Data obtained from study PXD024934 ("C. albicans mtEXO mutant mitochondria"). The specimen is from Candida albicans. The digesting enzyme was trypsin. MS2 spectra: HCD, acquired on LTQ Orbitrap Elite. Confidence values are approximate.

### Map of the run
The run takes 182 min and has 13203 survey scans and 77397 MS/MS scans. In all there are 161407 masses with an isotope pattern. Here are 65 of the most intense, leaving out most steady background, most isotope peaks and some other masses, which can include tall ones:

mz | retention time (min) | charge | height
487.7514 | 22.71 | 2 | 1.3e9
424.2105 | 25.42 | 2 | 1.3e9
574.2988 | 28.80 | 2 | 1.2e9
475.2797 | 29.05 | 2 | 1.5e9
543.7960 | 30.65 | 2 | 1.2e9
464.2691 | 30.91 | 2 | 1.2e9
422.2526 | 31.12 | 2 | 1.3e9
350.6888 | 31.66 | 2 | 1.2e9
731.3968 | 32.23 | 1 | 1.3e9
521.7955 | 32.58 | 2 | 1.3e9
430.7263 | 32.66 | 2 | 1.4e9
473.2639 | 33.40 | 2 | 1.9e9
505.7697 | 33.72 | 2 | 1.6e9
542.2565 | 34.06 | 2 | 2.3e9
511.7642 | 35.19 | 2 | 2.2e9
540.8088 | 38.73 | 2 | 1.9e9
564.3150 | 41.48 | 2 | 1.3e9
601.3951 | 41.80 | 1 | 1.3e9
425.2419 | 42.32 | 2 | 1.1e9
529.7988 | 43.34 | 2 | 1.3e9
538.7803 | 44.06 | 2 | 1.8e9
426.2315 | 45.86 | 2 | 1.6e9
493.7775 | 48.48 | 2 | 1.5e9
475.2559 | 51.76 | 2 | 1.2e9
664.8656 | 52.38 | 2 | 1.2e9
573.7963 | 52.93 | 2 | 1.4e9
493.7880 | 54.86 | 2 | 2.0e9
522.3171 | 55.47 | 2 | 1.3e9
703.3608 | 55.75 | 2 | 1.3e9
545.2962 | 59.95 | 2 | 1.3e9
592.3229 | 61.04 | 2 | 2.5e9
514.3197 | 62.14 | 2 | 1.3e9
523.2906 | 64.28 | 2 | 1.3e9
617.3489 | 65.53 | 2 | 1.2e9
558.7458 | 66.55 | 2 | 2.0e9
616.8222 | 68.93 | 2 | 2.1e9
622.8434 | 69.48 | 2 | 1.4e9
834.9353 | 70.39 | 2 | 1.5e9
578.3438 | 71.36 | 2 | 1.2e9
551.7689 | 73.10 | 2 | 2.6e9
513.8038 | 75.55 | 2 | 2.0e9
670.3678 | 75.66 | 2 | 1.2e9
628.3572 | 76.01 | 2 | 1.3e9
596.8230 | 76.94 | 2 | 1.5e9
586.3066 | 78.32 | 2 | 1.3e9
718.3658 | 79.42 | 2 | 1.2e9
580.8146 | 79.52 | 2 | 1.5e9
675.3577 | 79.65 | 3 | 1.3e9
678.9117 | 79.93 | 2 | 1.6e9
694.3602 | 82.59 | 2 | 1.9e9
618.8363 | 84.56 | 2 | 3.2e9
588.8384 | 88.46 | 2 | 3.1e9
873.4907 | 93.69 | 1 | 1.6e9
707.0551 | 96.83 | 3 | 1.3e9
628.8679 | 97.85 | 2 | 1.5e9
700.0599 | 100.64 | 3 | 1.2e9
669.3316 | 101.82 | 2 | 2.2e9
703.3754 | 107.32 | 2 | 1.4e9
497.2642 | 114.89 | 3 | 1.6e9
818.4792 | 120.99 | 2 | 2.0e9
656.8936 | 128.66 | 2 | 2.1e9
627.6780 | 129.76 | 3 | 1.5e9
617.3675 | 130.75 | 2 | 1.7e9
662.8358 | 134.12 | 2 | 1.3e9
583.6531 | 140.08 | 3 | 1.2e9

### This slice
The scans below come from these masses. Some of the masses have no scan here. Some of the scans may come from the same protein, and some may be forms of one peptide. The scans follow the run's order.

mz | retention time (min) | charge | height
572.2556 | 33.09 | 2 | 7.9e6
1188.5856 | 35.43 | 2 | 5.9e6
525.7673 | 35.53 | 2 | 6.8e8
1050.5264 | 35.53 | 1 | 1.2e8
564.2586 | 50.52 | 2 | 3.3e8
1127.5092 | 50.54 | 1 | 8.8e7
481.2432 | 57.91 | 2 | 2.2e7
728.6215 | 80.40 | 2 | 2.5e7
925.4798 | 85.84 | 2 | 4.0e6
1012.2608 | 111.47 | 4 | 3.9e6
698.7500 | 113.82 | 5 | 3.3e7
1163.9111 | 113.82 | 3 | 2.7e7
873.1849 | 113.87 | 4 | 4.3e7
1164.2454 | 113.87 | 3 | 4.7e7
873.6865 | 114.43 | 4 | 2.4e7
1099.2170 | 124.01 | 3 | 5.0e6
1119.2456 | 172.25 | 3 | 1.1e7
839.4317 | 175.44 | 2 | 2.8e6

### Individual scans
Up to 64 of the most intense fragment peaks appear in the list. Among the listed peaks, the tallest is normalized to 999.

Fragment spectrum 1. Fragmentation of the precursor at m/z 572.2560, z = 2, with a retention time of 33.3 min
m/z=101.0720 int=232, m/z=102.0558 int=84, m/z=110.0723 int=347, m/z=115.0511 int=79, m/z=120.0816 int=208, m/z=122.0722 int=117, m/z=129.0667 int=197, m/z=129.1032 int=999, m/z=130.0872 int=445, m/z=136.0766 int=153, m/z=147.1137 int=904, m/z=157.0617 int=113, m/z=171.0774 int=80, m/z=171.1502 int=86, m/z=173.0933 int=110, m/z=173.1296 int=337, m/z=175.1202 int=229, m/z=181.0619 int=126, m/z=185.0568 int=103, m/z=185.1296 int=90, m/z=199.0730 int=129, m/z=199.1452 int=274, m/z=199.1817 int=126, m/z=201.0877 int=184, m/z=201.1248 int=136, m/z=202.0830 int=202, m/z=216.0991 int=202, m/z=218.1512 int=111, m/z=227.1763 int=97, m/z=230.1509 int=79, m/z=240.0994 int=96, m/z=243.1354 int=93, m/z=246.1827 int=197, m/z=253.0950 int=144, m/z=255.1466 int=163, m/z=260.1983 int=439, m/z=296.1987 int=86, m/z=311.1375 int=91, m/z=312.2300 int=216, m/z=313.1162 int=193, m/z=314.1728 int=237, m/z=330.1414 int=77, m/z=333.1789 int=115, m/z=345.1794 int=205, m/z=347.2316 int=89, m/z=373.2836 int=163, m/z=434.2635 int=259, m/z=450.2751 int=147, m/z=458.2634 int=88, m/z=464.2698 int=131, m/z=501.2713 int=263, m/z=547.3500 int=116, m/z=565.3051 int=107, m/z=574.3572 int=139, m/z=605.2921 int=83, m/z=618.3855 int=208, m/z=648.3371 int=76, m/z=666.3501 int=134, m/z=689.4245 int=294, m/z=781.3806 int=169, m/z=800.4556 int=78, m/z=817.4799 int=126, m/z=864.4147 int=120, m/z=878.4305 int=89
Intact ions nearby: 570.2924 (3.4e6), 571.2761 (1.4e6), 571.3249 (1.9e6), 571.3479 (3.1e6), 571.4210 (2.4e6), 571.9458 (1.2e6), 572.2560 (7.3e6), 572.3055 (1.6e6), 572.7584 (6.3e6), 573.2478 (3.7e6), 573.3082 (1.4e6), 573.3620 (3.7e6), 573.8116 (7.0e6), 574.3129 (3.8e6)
Ions assigned: 120.0816: imm(F); 129.1032: y1-H2O; 130.0872: y1-NH3; 147.1137: y1; 199.0730: b2-NH3; 216.0991: b2; 246.1827: y2; 450.2751: y4; 565.3051: y5; 648.3371: y6-H2O; 666.3501: y6; 781.3806: y7; 864.4147: y8-CH4SO
Candidate: TNM(+15.99)DTDGFVK (0.99)
Source protein: Dihydrolipoyl dehydrogenase (LPD1, Q59RQ6)

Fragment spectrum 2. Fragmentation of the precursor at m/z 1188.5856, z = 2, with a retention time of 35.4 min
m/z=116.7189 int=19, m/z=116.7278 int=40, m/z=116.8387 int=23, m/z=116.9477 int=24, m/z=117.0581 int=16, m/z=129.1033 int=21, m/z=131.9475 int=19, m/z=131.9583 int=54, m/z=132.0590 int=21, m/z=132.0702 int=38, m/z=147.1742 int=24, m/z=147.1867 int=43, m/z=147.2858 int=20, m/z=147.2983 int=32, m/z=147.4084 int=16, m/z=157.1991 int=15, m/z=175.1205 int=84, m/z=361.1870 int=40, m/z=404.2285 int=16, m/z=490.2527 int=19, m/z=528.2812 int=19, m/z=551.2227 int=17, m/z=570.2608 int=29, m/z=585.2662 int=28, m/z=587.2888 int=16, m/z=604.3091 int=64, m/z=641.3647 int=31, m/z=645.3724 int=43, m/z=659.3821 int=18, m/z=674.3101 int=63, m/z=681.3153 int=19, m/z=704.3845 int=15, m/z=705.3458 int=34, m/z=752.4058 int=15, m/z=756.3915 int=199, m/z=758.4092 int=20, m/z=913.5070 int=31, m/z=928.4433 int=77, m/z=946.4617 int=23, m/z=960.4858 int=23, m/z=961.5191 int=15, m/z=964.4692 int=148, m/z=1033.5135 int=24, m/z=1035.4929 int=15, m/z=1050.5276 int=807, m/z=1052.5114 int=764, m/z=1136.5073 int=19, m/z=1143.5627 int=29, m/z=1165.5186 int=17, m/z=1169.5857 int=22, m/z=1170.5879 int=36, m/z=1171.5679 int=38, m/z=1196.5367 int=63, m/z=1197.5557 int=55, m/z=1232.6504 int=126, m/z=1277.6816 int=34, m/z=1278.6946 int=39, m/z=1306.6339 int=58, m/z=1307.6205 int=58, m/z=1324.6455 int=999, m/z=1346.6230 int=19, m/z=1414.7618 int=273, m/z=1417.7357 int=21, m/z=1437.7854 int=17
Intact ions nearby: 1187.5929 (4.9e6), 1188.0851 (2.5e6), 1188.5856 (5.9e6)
Ions assigned: 175.1205: y1; 404.2285: y3; 587.2888: y5-NH3; 604.3091: y5; 1033.5135: y9-NH3; 1050.5276: y9; 1196.5367: b11
Candidate: AKTNM(+15.99)DTDGFVKFIADAETQR with an M+2 precursor (0.30)
Source protein: Dihydrolipoyl dehydrogenase (LPD1, Q59RQ6), if the peptide is right

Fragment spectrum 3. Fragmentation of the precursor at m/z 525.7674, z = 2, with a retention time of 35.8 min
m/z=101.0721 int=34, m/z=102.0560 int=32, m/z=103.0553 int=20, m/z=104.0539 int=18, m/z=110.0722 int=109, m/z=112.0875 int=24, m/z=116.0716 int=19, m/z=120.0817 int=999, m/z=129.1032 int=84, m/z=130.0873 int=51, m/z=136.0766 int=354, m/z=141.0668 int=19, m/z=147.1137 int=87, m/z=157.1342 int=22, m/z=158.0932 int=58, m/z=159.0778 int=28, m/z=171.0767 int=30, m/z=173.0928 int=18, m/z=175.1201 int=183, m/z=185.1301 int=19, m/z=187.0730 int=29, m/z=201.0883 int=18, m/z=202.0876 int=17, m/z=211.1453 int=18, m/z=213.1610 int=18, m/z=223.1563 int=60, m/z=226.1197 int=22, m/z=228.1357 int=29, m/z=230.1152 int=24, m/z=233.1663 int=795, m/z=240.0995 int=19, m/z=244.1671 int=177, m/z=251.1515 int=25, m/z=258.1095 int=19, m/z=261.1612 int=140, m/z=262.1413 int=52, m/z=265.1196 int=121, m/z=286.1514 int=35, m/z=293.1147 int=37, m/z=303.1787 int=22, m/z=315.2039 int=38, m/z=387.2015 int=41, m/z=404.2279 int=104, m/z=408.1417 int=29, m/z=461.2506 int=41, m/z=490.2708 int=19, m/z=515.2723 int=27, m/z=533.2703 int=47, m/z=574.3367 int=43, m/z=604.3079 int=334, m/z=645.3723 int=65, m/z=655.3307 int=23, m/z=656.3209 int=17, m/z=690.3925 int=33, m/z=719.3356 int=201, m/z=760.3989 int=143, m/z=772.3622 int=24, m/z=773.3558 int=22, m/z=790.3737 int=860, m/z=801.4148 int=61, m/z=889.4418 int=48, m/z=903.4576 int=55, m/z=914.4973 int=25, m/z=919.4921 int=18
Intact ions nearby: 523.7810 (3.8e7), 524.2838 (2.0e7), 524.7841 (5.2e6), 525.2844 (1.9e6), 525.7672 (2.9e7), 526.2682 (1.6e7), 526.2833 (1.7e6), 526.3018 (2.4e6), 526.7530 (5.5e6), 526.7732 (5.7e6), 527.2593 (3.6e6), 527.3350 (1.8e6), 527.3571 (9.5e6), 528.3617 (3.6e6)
Ions assigned: 101.0721: imm(Q); 102.0560: imm(E); 112.0875: imm(R-NH3); 120.0817: imm(F); 157.1342: int. IA-CO; 158.0932: y1-NH3; 159.0778: int. AD-CO; 173.0928: int. AE-CO; 175.1201: y1; 185.1301: int. IA; 187.0730: int. AD; 201.0883: int. AE; 230.1152: int. TQ; 233.1663: a2; 258.1095: int. ADA; 261.1612: b2; 286.1514: y2-NH3; 303.1787: y2; 387.2015: y3-NH3; 404.2279: y3; 533.2703: y4; 604.3079: y5; 719.3356: y6; 772.3622: y7-H2O; 790.3737: y7; 903.4576: y8
Candidate: FIADAETQR (0.99)
Source protein: Dihydrolipoyl dehydrogenase (LPD1, Q59RQ6)
Likely interfering peptide: YEDALNATR [z=2] - 293.1147: b2; 408.1417: b3; 461.2506: y4; 574.3367: y5; 645.3723: y6; 760.3989: y7; 889.4418: y8

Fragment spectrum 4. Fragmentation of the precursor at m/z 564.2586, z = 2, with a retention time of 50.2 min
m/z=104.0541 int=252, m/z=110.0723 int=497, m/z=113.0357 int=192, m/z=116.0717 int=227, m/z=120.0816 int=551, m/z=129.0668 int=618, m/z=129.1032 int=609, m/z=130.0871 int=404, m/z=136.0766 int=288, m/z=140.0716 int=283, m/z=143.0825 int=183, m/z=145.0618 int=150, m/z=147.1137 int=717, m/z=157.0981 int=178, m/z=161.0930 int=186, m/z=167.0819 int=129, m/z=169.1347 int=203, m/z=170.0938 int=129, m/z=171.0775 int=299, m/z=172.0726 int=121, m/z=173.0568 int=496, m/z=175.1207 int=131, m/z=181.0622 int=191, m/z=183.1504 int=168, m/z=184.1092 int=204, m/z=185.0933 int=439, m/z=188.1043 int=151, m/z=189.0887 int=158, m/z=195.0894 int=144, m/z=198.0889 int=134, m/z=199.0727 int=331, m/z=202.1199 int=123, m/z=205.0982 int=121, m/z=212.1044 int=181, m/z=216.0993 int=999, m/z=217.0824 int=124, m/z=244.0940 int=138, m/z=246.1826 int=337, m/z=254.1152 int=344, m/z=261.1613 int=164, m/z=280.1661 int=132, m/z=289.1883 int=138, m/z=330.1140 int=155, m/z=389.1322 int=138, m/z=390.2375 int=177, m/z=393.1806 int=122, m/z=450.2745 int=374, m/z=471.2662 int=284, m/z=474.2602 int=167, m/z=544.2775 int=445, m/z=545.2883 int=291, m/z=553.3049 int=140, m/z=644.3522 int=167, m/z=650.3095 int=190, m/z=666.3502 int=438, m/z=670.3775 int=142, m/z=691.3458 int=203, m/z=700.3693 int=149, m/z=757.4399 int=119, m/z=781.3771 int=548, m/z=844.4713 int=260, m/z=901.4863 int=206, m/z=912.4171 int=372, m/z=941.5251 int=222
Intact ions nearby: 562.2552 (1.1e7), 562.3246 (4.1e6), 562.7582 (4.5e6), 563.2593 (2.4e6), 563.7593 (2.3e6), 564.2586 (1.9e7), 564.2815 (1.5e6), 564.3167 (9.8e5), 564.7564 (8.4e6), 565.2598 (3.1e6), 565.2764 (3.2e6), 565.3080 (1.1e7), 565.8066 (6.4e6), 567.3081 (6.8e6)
Compared with scan 1, this peptide measures about 15.99 Da lighter. The peaks in common include scan 1's b2, y1, y2, y4, y6 and y7.
Ions assigned: 104.0541: imm(M); 120.0816: imm(F); 129.1032: y1-H2O; 130.0871: y1-NH3; 147.1137: y1; 188.1043: a2; 198.0889: b2-H2O; 199.0727: b2-NH3; 216.0993: b2; 246.1826: y2; 330.1140: b3-NH3; 389.1322: int. DTDG; 450.2745: y4; 666.3502: y6; 781.3771: y7; 912.4171: y8
Candidate: TNMDTDGFVK (0.99)
Source protein: Dihydrolipoyl dehydrogenase (LPD1, Q59RQ6)

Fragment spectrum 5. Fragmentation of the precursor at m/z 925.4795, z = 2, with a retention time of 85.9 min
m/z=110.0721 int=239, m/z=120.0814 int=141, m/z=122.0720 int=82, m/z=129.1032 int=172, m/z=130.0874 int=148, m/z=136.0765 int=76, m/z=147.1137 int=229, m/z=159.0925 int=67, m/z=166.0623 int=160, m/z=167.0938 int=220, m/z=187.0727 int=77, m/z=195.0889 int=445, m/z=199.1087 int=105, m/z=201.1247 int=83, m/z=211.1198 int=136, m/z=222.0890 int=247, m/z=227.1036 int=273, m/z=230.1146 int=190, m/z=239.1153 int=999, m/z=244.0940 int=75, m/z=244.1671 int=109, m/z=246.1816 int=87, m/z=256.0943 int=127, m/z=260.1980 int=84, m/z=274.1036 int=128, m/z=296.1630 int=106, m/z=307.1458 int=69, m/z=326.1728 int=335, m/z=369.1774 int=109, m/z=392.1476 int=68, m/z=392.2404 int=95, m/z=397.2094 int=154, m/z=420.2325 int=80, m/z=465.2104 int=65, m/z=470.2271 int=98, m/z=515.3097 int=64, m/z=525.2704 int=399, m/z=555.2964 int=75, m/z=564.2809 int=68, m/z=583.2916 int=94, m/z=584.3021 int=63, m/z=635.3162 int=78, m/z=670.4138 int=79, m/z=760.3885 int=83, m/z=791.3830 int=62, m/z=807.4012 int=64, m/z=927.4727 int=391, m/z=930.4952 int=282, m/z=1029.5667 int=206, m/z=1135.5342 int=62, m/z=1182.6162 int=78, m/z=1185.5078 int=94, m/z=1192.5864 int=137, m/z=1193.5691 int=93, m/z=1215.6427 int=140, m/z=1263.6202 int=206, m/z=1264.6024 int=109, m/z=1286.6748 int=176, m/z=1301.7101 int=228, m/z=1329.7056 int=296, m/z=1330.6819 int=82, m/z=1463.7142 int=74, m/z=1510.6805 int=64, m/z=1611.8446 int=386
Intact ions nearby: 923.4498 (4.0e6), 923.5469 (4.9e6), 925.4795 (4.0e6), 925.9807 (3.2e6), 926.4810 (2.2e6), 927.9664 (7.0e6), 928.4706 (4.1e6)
Ions assigned: 110.0721: imm(H); 129.1032: y1-H2O; 130.0874: y1-NH3; 147.1137: y1; 159.0925: imm(W); 211.1198: a2; 239.1153: b2; 260.1980: y2; 326.1728: int. PEV; 397.2094: int. PEVA; 465.2104: b4; 564.2809: b5; 583.2916: int. PEVAW; 635.3162: b6; 760.3885: y6; 930.4952: y8; 1029.5667: y9; 1215.6427: y10; 1286.6748: y11; 1611.8446: y14
Candidate: THPEVAWVGLNEEQLK (0.99)
Source protein: Dihydrolipoyl dehydrogenase (LPD1, Q59RQ6)

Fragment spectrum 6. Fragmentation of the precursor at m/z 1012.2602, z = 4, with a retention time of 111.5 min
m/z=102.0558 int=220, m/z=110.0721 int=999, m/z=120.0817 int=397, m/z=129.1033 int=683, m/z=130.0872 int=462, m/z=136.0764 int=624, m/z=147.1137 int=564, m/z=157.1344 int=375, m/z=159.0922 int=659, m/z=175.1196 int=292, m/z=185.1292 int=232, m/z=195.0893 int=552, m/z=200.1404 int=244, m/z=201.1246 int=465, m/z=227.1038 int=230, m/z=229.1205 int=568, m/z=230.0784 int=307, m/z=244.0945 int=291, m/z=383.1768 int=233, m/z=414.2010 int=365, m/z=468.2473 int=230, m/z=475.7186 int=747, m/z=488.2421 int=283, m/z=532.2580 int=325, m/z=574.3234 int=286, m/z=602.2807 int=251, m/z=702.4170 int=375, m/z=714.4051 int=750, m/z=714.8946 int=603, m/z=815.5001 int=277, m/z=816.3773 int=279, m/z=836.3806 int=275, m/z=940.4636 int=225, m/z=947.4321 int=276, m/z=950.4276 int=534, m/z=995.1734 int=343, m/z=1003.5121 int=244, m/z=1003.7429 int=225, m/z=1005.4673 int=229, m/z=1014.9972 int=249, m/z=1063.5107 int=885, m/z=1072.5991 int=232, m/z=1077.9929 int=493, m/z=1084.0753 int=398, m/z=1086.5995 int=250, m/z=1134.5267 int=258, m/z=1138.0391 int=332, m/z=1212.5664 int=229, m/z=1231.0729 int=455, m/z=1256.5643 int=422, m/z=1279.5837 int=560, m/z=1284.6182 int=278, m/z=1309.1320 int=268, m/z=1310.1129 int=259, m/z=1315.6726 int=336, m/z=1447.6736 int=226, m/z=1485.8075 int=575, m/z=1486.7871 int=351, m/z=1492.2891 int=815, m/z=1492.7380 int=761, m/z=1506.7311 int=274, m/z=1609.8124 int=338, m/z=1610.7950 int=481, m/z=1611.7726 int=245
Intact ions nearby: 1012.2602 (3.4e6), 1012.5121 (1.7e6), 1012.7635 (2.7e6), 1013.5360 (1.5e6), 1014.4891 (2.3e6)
Ions assigned: 102.0558: imm(E); 110.0721: imm(H); 129.1033: y1-H2O; 130.0872: y1-NH3; 136.0764: imm(Y); 147.1137: y1; 159.0922: imm(W); 195.0893: b2; 201.1246: int. EV-CO; 227.1038: int. PE; 229.1205: int. EV; 244.0945: int. NE; 383.1768: b7^2; 414.2010: int. GLNE; 475.7186: b9^2; 488.2421: b5; 532.2580: b10^2; 574.3234: y5; 602.2807: b6; 702.4170: y6; 714.8946: y12^2; 815.5001: y7; 836.3806: b8; 950.4276: b9; 1063.5107: b10; 1072.5991: y9; 1084.0753: y19^2; 1138.0391: b21^2; 1231.0729: b22^2; 1309.1320: b24^2; 1315.6726: y11; 1485.8075: y13
Candidate: GHGHVNYANIPSVMYTHPEVAWVGLNEEQLKEQGIK with an M+1 precursor (0.98)
Source protein: Dihydrolipoyl dehydrogenase (LPD1, Q59RQ6)

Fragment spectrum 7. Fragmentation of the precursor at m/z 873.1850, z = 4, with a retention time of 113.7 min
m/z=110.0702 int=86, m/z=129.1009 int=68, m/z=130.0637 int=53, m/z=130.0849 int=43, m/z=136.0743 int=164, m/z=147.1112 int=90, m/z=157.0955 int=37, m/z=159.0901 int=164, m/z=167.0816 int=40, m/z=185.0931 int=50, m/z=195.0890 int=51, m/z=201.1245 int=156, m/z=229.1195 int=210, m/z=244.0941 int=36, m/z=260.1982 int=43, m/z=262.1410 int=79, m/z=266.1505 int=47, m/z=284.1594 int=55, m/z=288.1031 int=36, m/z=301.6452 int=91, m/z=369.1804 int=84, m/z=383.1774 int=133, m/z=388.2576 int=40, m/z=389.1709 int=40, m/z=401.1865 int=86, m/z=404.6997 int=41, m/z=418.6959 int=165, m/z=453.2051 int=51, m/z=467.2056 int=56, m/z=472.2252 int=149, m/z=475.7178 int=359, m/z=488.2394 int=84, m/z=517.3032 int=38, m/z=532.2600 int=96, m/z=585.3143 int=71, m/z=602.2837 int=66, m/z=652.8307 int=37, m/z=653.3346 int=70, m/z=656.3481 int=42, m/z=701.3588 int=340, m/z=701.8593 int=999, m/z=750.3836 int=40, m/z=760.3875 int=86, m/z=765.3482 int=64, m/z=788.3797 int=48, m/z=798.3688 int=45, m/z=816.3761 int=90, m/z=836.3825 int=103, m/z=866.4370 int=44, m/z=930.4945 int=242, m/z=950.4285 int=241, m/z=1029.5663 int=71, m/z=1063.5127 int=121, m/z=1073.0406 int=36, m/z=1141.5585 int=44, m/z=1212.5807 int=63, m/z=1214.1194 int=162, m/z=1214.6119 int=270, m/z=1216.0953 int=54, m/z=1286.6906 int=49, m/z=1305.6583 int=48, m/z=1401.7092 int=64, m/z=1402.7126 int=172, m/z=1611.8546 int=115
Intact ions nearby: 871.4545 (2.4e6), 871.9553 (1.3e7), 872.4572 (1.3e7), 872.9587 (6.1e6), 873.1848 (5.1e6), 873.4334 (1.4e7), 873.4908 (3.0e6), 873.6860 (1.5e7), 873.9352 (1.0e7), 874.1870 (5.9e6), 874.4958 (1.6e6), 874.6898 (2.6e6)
Relative to scan 5, the neutral mass is about 1639.77 Da heavier. Recurring here: scan 5's y1, y2, y6, y8, y9, y11 and y14.
Ions assigned: 110.0702: imm(H); 130.0849: y1-NH3; 136.0743: imm(Y); 147.1112: y1; 159.0901: imm(W); 167.0816: int. PS-H2O; 185.0931: int. PS; 195.0890: b2; 201.1245: int. EV-CO; 229.1195: int. EV; 244.0941: int. NE; 260.1982: y2; 301.6452: b6^2; 383.1774: b7^2; 388.2576: y3; 389.1709: b4; 418.6959: b8^2; 467.2056: b9-NH3^2; 475.7178: b9^2; 488.2394: b5; 517.3032: y4; 532.2600: b10^2; 602.2837: b6; 760.3875: y6; 765.3482: b7; 836.3825: b8; 866.4370: y15-NH3^2; 930.4945: y8; 950.4285: b9; 1029.5663: y9; 1063.5127: b10; 1214.1194: y21^2; 1214.6119: y21^2 iso1; 1286.6906: y11; 1611.8546: y14
Candidate: GHGHVNYANIPSVMYTHPEVAWVGLNEEQLK (0.99)
Source protein: Dihydrolipoyl dehydrogenase (LPD1, Q59RQ6)

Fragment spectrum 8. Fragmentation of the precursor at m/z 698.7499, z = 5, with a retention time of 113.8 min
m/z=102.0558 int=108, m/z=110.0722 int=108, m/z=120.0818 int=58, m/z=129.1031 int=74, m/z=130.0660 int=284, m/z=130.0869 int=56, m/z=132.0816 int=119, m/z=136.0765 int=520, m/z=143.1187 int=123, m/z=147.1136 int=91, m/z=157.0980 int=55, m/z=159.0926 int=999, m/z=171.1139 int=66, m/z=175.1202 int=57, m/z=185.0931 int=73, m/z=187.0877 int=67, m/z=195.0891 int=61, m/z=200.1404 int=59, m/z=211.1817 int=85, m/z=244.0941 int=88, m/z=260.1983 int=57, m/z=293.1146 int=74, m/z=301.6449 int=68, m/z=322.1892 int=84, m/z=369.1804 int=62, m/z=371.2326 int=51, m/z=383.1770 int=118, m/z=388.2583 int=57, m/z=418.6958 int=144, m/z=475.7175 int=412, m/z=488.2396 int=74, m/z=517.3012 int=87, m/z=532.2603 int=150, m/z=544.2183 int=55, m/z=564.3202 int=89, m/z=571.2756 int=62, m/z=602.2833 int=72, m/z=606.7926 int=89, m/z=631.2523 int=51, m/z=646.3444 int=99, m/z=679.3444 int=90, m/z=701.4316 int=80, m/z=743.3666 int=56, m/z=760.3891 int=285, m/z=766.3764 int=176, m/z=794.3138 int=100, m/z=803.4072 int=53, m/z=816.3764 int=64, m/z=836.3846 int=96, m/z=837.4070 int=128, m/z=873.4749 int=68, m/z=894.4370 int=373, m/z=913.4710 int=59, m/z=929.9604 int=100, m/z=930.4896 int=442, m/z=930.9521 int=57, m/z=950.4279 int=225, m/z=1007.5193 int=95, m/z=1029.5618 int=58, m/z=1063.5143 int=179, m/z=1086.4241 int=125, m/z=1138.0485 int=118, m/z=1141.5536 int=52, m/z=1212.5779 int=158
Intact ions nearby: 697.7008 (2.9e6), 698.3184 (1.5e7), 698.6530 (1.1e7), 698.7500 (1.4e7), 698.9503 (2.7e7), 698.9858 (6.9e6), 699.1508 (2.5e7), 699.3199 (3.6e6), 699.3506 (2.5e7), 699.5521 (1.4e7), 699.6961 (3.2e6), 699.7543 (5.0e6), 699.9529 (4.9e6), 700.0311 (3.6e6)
The same neutral mass as scan 7, at another charge and at about the same time. Recurring here: scan 7's b10^2, y1, y2, y3, y4, y6, y8 and y9.
Ions assigned: 102.0558: imm(E); 110.0722: imm(H); 129.1031: y1-H2O; 130.0869: y1-NH3; 136.0765: imm(Y); 143.1187: int. VA-CO; 147.1136: y1; 157.0980: int. VG; 159.0926: imm(W); 171.1139: int. VA; 185.0931: int. PS; 195.0891: b2; 244.0941: int. NE; 260.1983: y2; 301.6449: b6^2; 371.2326: y3-NH3; 383.1770: b7^2; 388.2583: y3; 418.6958: b8^2; 475.7175: b9^2; 488.2396: b5; 517.3012: y4; 532.2603: b10^2; 602.2833: b6; 646.3444: y5; 743.3666: y6-NH3; 760.3891: y6; 836.3846: b8; 873.4749: y7; 913.4710: y8-NH3; 930.4896: y8; 950.4279: b9; 1029.5618: y9; 1063.5143: b10; 1138.0485: b21^2
Candidate: GHGHVNYANIPSVMYTHPEVAWVGLNEEQLK (0.99)
Source protein: Dihydrolipoyl dehydrogenase (LPD1, Q59RQ6)
Likely interfering peptide: C(+57.02)PSAQSYYELGASDLEFR [z=3] - 175.1202: y1; 322.1892: y2; 544.2183: b5; 564.3202: y4; 631.2523: b6; 679.3444: y5; 766.3764: y6; 794.3138: b7; 894.4370: y8; 1007.5193: y9; 1086.4241: b9

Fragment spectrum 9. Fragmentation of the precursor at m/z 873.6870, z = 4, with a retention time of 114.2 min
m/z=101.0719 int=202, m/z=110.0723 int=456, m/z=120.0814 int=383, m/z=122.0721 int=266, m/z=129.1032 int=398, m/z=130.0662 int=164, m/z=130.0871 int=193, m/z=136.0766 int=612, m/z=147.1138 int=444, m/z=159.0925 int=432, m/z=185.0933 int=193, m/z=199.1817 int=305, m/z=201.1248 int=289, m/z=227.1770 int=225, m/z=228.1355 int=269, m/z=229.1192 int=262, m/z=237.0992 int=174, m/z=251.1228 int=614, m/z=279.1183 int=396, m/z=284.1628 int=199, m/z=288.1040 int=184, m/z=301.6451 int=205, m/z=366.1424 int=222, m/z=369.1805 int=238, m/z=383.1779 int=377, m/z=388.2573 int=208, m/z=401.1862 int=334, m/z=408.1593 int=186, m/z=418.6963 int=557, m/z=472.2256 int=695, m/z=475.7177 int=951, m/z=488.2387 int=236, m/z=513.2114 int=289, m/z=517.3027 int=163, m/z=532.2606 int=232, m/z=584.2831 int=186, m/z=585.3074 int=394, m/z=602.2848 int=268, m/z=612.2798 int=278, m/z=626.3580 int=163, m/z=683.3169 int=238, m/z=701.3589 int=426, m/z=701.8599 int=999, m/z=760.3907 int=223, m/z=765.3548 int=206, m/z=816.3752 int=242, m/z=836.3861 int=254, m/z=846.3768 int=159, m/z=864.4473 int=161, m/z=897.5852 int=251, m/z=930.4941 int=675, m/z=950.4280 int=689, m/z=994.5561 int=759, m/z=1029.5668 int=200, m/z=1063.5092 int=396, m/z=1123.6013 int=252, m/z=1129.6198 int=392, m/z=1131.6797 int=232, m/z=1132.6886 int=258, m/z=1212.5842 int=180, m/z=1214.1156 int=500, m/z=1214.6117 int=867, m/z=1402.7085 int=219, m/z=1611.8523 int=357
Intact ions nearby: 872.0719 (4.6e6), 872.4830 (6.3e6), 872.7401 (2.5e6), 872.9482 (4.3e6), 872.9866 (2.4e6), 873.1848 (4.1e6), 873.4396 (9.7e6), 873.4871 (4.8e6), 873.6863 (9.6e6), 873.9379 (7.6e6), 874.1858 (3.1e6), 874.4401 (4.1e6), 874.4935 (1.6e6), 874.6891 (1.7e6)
Ions assigned: 101.0719: imm(Q); 110.0723: imm(H); 129.1032: y1-H2O; 130.0871: y1-NH3; 136.0766: imm(Y); 147.1138: y1; 159.0925: imm(W); 185.0933: int. PS; 201.1248: int. EV-CO; 228.1355: int. NI; 229.1192: int. EV; 284.1628: int. PSV; 301.6451: b6^2; 383.1779: b7^2; 388.2573: y3; 418.6963: b8^2; 475.7177: b9^2; 488.2387: b5; 517.3027: y4; 532.2606: b10^2; 602.2848: b6; 760.3907: y6; 765.3548: b7; 836.3861: b8; 930.4941: y8; 950.4280: b9; 1029.5668: y9; 1063.5092: b10; 1214.1156: y21^2; 1214.6117: y21^2 iso1; 1611.8523: y14
Candidate: GHGHVNYANIPSVMYTHPEVAWVGLNEEQLK with an M+2 precursor (0.90)
Source protein: Dihydrolipoyl dehydrogenase (LPD1, Q59RQ6)

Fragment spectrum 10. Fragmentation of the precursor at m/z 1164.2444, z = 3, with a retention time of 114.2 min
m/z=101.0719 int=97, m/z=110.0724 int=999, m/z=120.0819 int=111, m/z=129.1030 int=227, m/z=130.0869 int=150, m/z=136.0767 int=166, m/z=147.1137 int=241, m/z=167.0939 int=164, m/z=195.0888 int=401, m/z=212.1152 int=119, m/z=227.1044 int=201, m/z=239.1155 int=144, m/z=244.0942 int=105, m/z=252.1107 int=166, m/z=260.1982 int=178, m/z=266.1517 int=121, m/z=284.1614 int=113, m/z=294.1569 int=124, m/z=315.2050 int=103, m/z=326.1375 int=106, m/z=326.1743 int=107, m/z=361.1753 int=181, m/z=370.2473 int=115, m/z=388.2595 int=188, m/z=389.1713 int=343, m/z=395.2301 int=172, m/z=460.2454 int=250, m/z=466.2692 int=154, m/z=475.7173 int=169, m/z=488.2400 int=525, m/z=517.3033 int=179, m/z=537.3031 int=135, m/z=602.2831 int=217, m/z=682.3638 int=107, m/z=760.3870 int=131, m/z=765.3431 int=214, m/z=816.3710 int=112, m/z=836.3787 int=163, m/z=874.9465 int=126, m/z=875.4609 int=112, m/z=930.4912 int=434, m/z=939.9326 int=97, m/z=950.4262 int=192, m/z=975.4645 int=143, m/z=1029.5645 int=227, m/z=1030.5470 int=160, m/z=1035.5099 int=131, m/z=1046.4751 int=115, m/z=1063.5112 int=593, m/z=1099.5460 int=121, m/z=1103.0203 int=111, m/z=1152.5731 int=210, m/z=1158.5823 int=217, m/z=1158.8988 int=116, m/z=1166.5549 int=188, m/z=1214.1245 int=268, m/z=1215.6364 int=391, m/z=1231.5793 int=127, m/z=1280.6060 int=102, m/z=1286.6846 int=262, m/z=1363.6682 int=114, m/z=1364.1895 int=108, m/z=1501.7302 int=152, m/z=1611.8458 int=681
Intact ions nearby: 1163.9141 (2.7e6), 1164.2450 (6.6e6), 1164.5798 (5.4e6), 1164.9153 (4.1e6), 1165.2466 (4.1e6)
Ions assigned: 101.0719: imm(Q); 110.0724: imm(H); 129.1030: y1-H2O; 130.0869: y1-NH3; 136.0767: imm(Y); 147.1137: y1; 167.0939: a2; 195.0888: b2; 227.1044: int. PE; 239.1155: int. TH; 244.0942: int. NE; 252.1107: b3; 260.1982: y2; 266.1517: int. PSV-H2O; 284.1614: int. PSV; 294.1569: int. GHV; 326.1743: int. PEV; 361.1753: a4; 370.2473: y3-H2O; 388.2595: y3; 389.1713: b4; 460.2454: a5; 475.7173: b9^2; 488.2400: b5; 517.3033: y4; 602.2831: b6; 682.3638: int. PEVAWV; 760.3870: y6; 765.3431: b7; 836.3787: b8; 874.9465: y15^2; 930.4912: y8; 939.9326: b17^2; 950.4262: b9; 1029.5645: y9; 1046.4751: b10-NH3; 1063.5112: b10; 1214.1245: y21^2; 1215.6364: y10; 1280.6060: b23^2; 1286.6846: y11; 1501.7302: y26^2; 1611.8458: y14
Candidate: GHGHVNYANIPSVMYTHPEVAWVGLNEEQLK with an M+1 precursor (0.99)
Source protein: Dihydrolipoyl dehydrogenase (LPD1, Q59RQ6)

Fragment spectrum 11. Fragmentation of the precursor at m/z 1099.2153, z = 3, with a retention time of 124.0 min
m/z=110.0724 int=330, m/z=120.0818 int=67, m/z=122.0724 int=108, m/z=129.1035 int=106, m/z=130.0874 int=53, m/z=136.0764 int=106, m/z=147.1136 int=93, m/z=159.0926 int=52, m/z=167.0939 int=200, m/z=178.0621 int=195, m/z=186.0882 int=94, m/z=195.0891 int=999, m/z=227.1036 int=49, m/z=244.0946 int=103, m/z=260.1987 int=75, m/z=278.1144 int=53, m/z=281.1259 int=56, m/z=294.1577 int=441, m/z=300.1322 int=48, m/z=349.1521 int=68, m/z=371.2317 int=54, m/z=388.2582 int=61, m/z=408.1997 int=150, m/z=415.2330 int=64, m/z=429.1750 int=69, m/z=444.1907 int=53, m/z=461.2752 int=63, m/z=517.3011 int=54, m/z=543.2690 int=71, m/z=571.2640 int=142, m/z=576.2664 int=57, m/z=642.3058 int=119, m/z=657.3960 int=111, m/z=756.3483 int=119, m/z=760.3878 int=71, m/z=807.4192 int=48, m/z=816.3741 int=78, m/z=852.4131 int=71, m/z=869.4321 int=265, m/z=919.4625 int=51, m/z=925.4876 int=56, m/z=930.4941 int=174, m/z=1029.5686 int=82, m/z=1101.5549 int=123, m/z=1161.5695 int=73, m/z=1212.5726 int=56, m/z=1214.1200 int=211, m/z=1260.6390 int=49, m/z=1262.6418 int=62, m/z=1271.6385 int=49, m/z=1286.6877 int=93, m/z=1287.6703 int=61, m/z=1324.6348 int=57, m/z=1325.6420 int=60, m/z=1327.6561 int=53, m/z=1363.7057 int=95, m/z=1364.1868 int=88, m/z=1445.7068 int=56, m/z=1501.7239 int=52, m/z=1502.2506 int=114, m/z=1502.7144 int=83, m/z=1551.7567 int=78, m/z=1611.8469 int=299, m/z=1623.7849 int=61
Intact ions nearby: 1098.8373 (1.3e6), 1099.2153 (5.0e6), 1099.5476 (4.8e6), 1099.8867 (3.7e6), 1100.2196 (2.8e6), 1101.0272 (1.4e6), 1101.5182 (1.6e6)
Against scan 7, this peptide measures about 194.09 Da lighter. The peaks in common include that scan's y3, y4, y6, y8, y9, y11, y14 and y21^2. Moved by the same mass: scan 7's b5 to 294.1577 (b3 here), b6 to 408.1997 (b4 here), b7 to 571.2640 (b5 here), b8 to 642.3058 (b6 here), b9 to 756.3483 (b7 here).
Ions assigned: 110.0724: imm(H); 129.1035: y1-H2O; 130.0874: y1-NH3; 136.0764: imm(Y); 147.1136: y1; 159.0926: imm(W); 167.0939: a2; 186.0882: int. AN; 195.0891: b2; 227.1036: int. PE; 244.0946: int. NE; 260.1987: y2; 278.1144: int. NY; 294.1577: b3; 349.1521: int. NYA; 371.2317: y3-NH3; 388.2582: y3; 408.1997: b4; 517.3011: y4; 543.2690: a5; 571.2640: b5; 642.3058: b6; 756.3483: b7; 760.3878: y6; 852.4131: b8-NH3; 869.4321: b8; 925.4876: y16^2; 930.4941: y8; 1029.5686: y9; 1214.1200: y21^2; 1286.6877: y11; 1325.6420: b24^2; 1445.7068: b26-H2O^2; 1611.8469: y14
Candidate: GHVNYANIPSVMYTHPEVAWVGLNEEQLK (0.99)
Source protein: Dihydrolipoyl dehydrogenase (LPD1, Q59RQ6)

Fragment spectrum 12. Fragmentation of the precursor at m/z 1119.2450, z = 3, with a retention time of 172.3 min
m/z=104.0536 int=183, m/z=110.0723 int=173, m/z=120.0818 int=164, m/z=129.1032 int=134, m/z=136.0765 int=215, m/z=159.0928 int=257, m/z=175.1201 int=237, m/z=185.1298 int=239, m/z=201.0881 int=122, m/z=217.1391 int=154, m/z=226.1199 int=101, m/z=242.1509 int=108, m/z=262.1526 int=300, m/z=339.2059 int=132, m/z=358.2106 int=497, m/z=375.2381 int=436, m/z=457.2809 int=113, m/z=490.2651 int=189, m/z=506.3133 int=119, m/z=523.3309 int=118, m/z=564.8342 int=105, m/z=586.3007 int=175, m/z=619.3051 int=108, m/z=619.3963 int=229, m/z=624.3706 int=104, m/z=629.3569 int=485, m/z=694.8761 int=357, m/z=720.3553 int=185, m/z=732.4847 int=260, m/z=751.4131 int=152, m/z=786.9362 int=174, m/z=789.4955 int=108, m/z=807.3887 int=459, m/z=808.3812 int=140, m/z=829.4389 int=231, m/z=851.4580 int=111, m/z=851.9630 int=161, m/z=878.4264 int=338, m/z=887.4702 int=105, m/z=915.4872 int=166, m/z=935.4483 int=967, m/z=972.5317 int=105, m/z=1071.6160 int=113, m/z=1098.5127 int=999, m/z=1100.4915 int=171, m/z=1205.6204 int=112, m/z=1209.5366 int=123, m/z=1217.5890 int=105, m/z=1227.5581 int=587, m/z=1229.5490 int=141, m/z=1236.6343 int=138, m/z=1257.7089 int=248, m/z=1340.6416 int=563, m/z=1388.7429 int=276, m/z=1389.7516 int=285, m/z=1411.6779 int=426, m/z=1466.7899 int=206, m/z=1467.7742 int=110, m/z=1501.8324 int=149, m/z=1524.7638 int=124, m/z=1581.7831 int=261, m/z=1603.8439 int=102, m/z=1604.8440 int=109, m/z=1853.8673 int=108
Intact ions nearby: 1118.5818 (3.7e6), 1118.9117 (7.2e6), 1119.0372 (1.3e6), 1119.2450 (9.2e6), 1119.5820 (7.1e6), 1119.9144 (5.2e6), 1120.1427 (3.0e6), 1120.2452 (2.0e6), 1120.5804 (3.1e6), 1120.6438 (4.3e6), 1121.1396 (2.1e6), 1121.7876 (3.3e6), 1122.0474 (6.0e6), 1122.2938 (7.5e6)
Ions assigned: 104.0536: imm(M); 110.0723: imm(H); 136.0765: imm(Y); 175.1201: y1; 185.1298: int. IA; 201.0881: int. AE; 242.1509: int. AGL; 262.1526: y2; 358.2106: y3-NH3; 375.2381: y3; 490.2651: y4; 506.3133: b5; 564.8342: b12^2; 619.3051: y5; 619.3963: b6; 629.3569: b13^2; 694.8761: b14^2; 720.3553: y6; 732.4847: b7; 751.4131: b15^2; 786.9362: b16^2; 789.4955: b8; 807.3887: y7; 851.4580: b17^2; 851.9630: b17^2 iso1; 878.4264: y8; 915.4872: b19^2; 935.4483: y9; 1098.5127: y10; 1209.5366: y11-H2O; 1227.5581: y11; 1257.7089: b13; 1340.6416: y12; 1388.7429: b14; 1389.7516: b14 iso1; 1411.6779: y13; 1501.8324: b15; 1524.7638: y14; 1581.7831: y15
Candidate: VLGVHIIGPNAGEMIAEAGLALEYGASTEDISR with an M+2 precursor (0.99)
Source protein: Dihydrolipoyl dehydrogenase (LPD1, Q59RQ6)

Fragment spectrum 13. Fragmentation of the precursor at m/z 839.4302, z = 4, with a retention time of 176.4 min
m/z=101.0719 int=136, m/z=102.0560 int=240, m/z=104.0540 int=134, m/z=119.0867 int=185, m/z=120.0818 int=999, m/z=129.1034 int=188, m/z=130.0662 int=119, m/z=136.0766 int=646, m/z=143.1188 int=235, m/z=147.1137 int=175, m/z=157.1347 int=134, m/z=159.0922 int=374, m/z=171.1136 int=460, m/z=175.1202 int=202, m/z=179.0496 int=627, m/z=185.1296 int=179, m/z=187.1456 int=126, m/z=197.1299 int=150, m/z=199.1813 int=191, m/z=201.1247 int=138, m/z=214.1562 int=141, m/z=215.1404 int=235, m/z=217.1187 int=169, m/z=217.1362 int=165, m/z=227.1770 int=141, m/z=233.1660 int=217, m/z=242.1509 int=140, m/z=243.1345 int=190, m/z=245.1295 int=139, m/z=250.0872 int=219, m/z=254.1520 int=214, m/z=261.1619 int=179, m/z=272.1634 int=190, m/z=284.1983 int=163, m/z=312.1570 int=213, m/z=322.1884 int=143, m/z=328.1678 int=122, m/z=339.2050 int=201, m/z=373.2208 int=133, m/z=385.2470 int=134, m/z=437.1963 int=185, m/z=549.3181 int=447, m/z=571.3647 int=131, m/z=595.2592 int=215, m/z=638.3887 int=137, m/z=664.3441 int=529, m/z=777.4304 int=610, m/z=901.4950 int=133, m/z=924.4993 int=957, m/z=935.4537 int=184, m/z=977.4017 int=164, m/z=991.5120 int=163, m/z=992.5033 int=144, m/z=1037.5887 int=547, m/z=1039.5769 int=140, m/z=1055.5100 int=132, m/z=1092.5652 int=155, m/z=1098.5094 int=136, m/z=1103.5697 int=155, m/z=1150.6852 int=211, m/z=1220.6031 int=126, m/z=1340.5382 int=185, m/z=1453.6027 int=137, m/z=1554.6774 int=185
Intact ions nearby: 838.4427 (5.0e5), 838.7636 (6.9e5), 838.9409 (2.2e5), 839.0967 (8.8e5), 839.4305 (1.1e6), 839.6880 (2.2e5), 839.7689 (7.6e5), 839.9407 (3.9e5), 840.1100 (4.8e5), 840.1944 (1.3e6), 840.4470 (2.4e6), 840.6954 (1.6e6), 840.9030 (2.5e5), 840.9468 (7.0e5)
Ions assigned: 102.0560: imm(E); 104.0540: imm(M); 136.0766: imm(Y); 175.1202: y1; 935.4537: y9; 1098.5094: y10
Candidate: VLGVHIIGPN(+0.98)AGEMIAEAGLALEYGASTEDISR (0.40); alternatively VLGVHIIGPNAGEMIAEAGLALEYGASTEDISR with an M+1 precursor (0.05)
Source protein: Dihydrolipoyl dehydrogenase (LPD1, Q59RQ6), if the peptide is right

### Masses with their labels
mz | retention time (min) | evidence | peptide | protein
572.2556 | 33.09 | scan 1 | TNM(+15.99)DTDGFVK | LPD1
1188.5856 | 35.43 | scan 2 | AKTNM(+15.99)DTDGFVKFIADAETQR with an M+2 precursor (only a guess) | LPD1, if the peptide is right
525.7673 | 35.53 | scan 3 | FIADAETQR | LPD1
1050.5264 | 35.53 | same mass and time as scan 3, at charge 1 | FIADAETQR | LPD1
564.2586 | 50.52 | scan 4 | TNMDTDGFVK | LPD1
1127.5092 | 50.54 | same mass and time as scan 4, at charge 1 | TNMDTDGFVK | LPD1
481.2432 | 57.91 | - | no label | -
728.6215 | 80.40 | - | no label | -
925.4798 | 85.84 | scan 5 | THPEVAWVGLNEEQLK | LPD1
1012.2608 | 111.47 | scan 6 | GHGHVNYANIPSVMYTHPEVAWVGLNEEQLKEQGIK with an M+1 precursor | LPD1
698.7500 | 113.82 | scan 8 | GHGHVNYANIPSVMYTHPEVAWVGLNEEQLK | LPD1
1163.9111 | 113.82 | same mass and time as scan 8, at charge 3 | GHGHVNYANIPSVMYTHPEVAWVGLNEEQLK | LPD1
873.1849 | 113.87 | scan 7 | GHGHVNYANIPSVMYTHPEVAWVGLNEEQLK | LPD1
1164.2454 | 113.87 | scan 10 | GHGHVNYANIPSVMYTHPEVAWVGLNEEQLK with an M+1 precursor | LPD1
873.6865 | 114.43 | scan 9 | GHGHVNYANIPSVMYTHPEVAWVGLNEEQLK with an M+2 precursor | LPD1
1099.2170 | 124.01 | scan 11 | GHVNYANIPSVMYTHPEVAWVGLNEEQLK | LPD1
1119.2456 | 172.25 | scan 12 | VLGVHIIGPNAGEMIAEAGLALEYGASTEDISR with an M+2 precursor | LPD1
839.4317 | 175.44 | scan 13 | VLGVHIIGPN(+0.98)AGEMIAEAGLALEYGASTEDISR (only a guess) | LPD1, if the peptide is right

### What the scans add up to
- Scans 1, 3, 4, 5, 6, 7, 8, 9, 10, 11 and 12: 7 peptides of Dihydrolipoyl dehydrogenase (LPD1, Q59RQ6). These scans cover residues 363-398 and 414-465 of its 491 residues. Scans 2 and 13 may belong here too.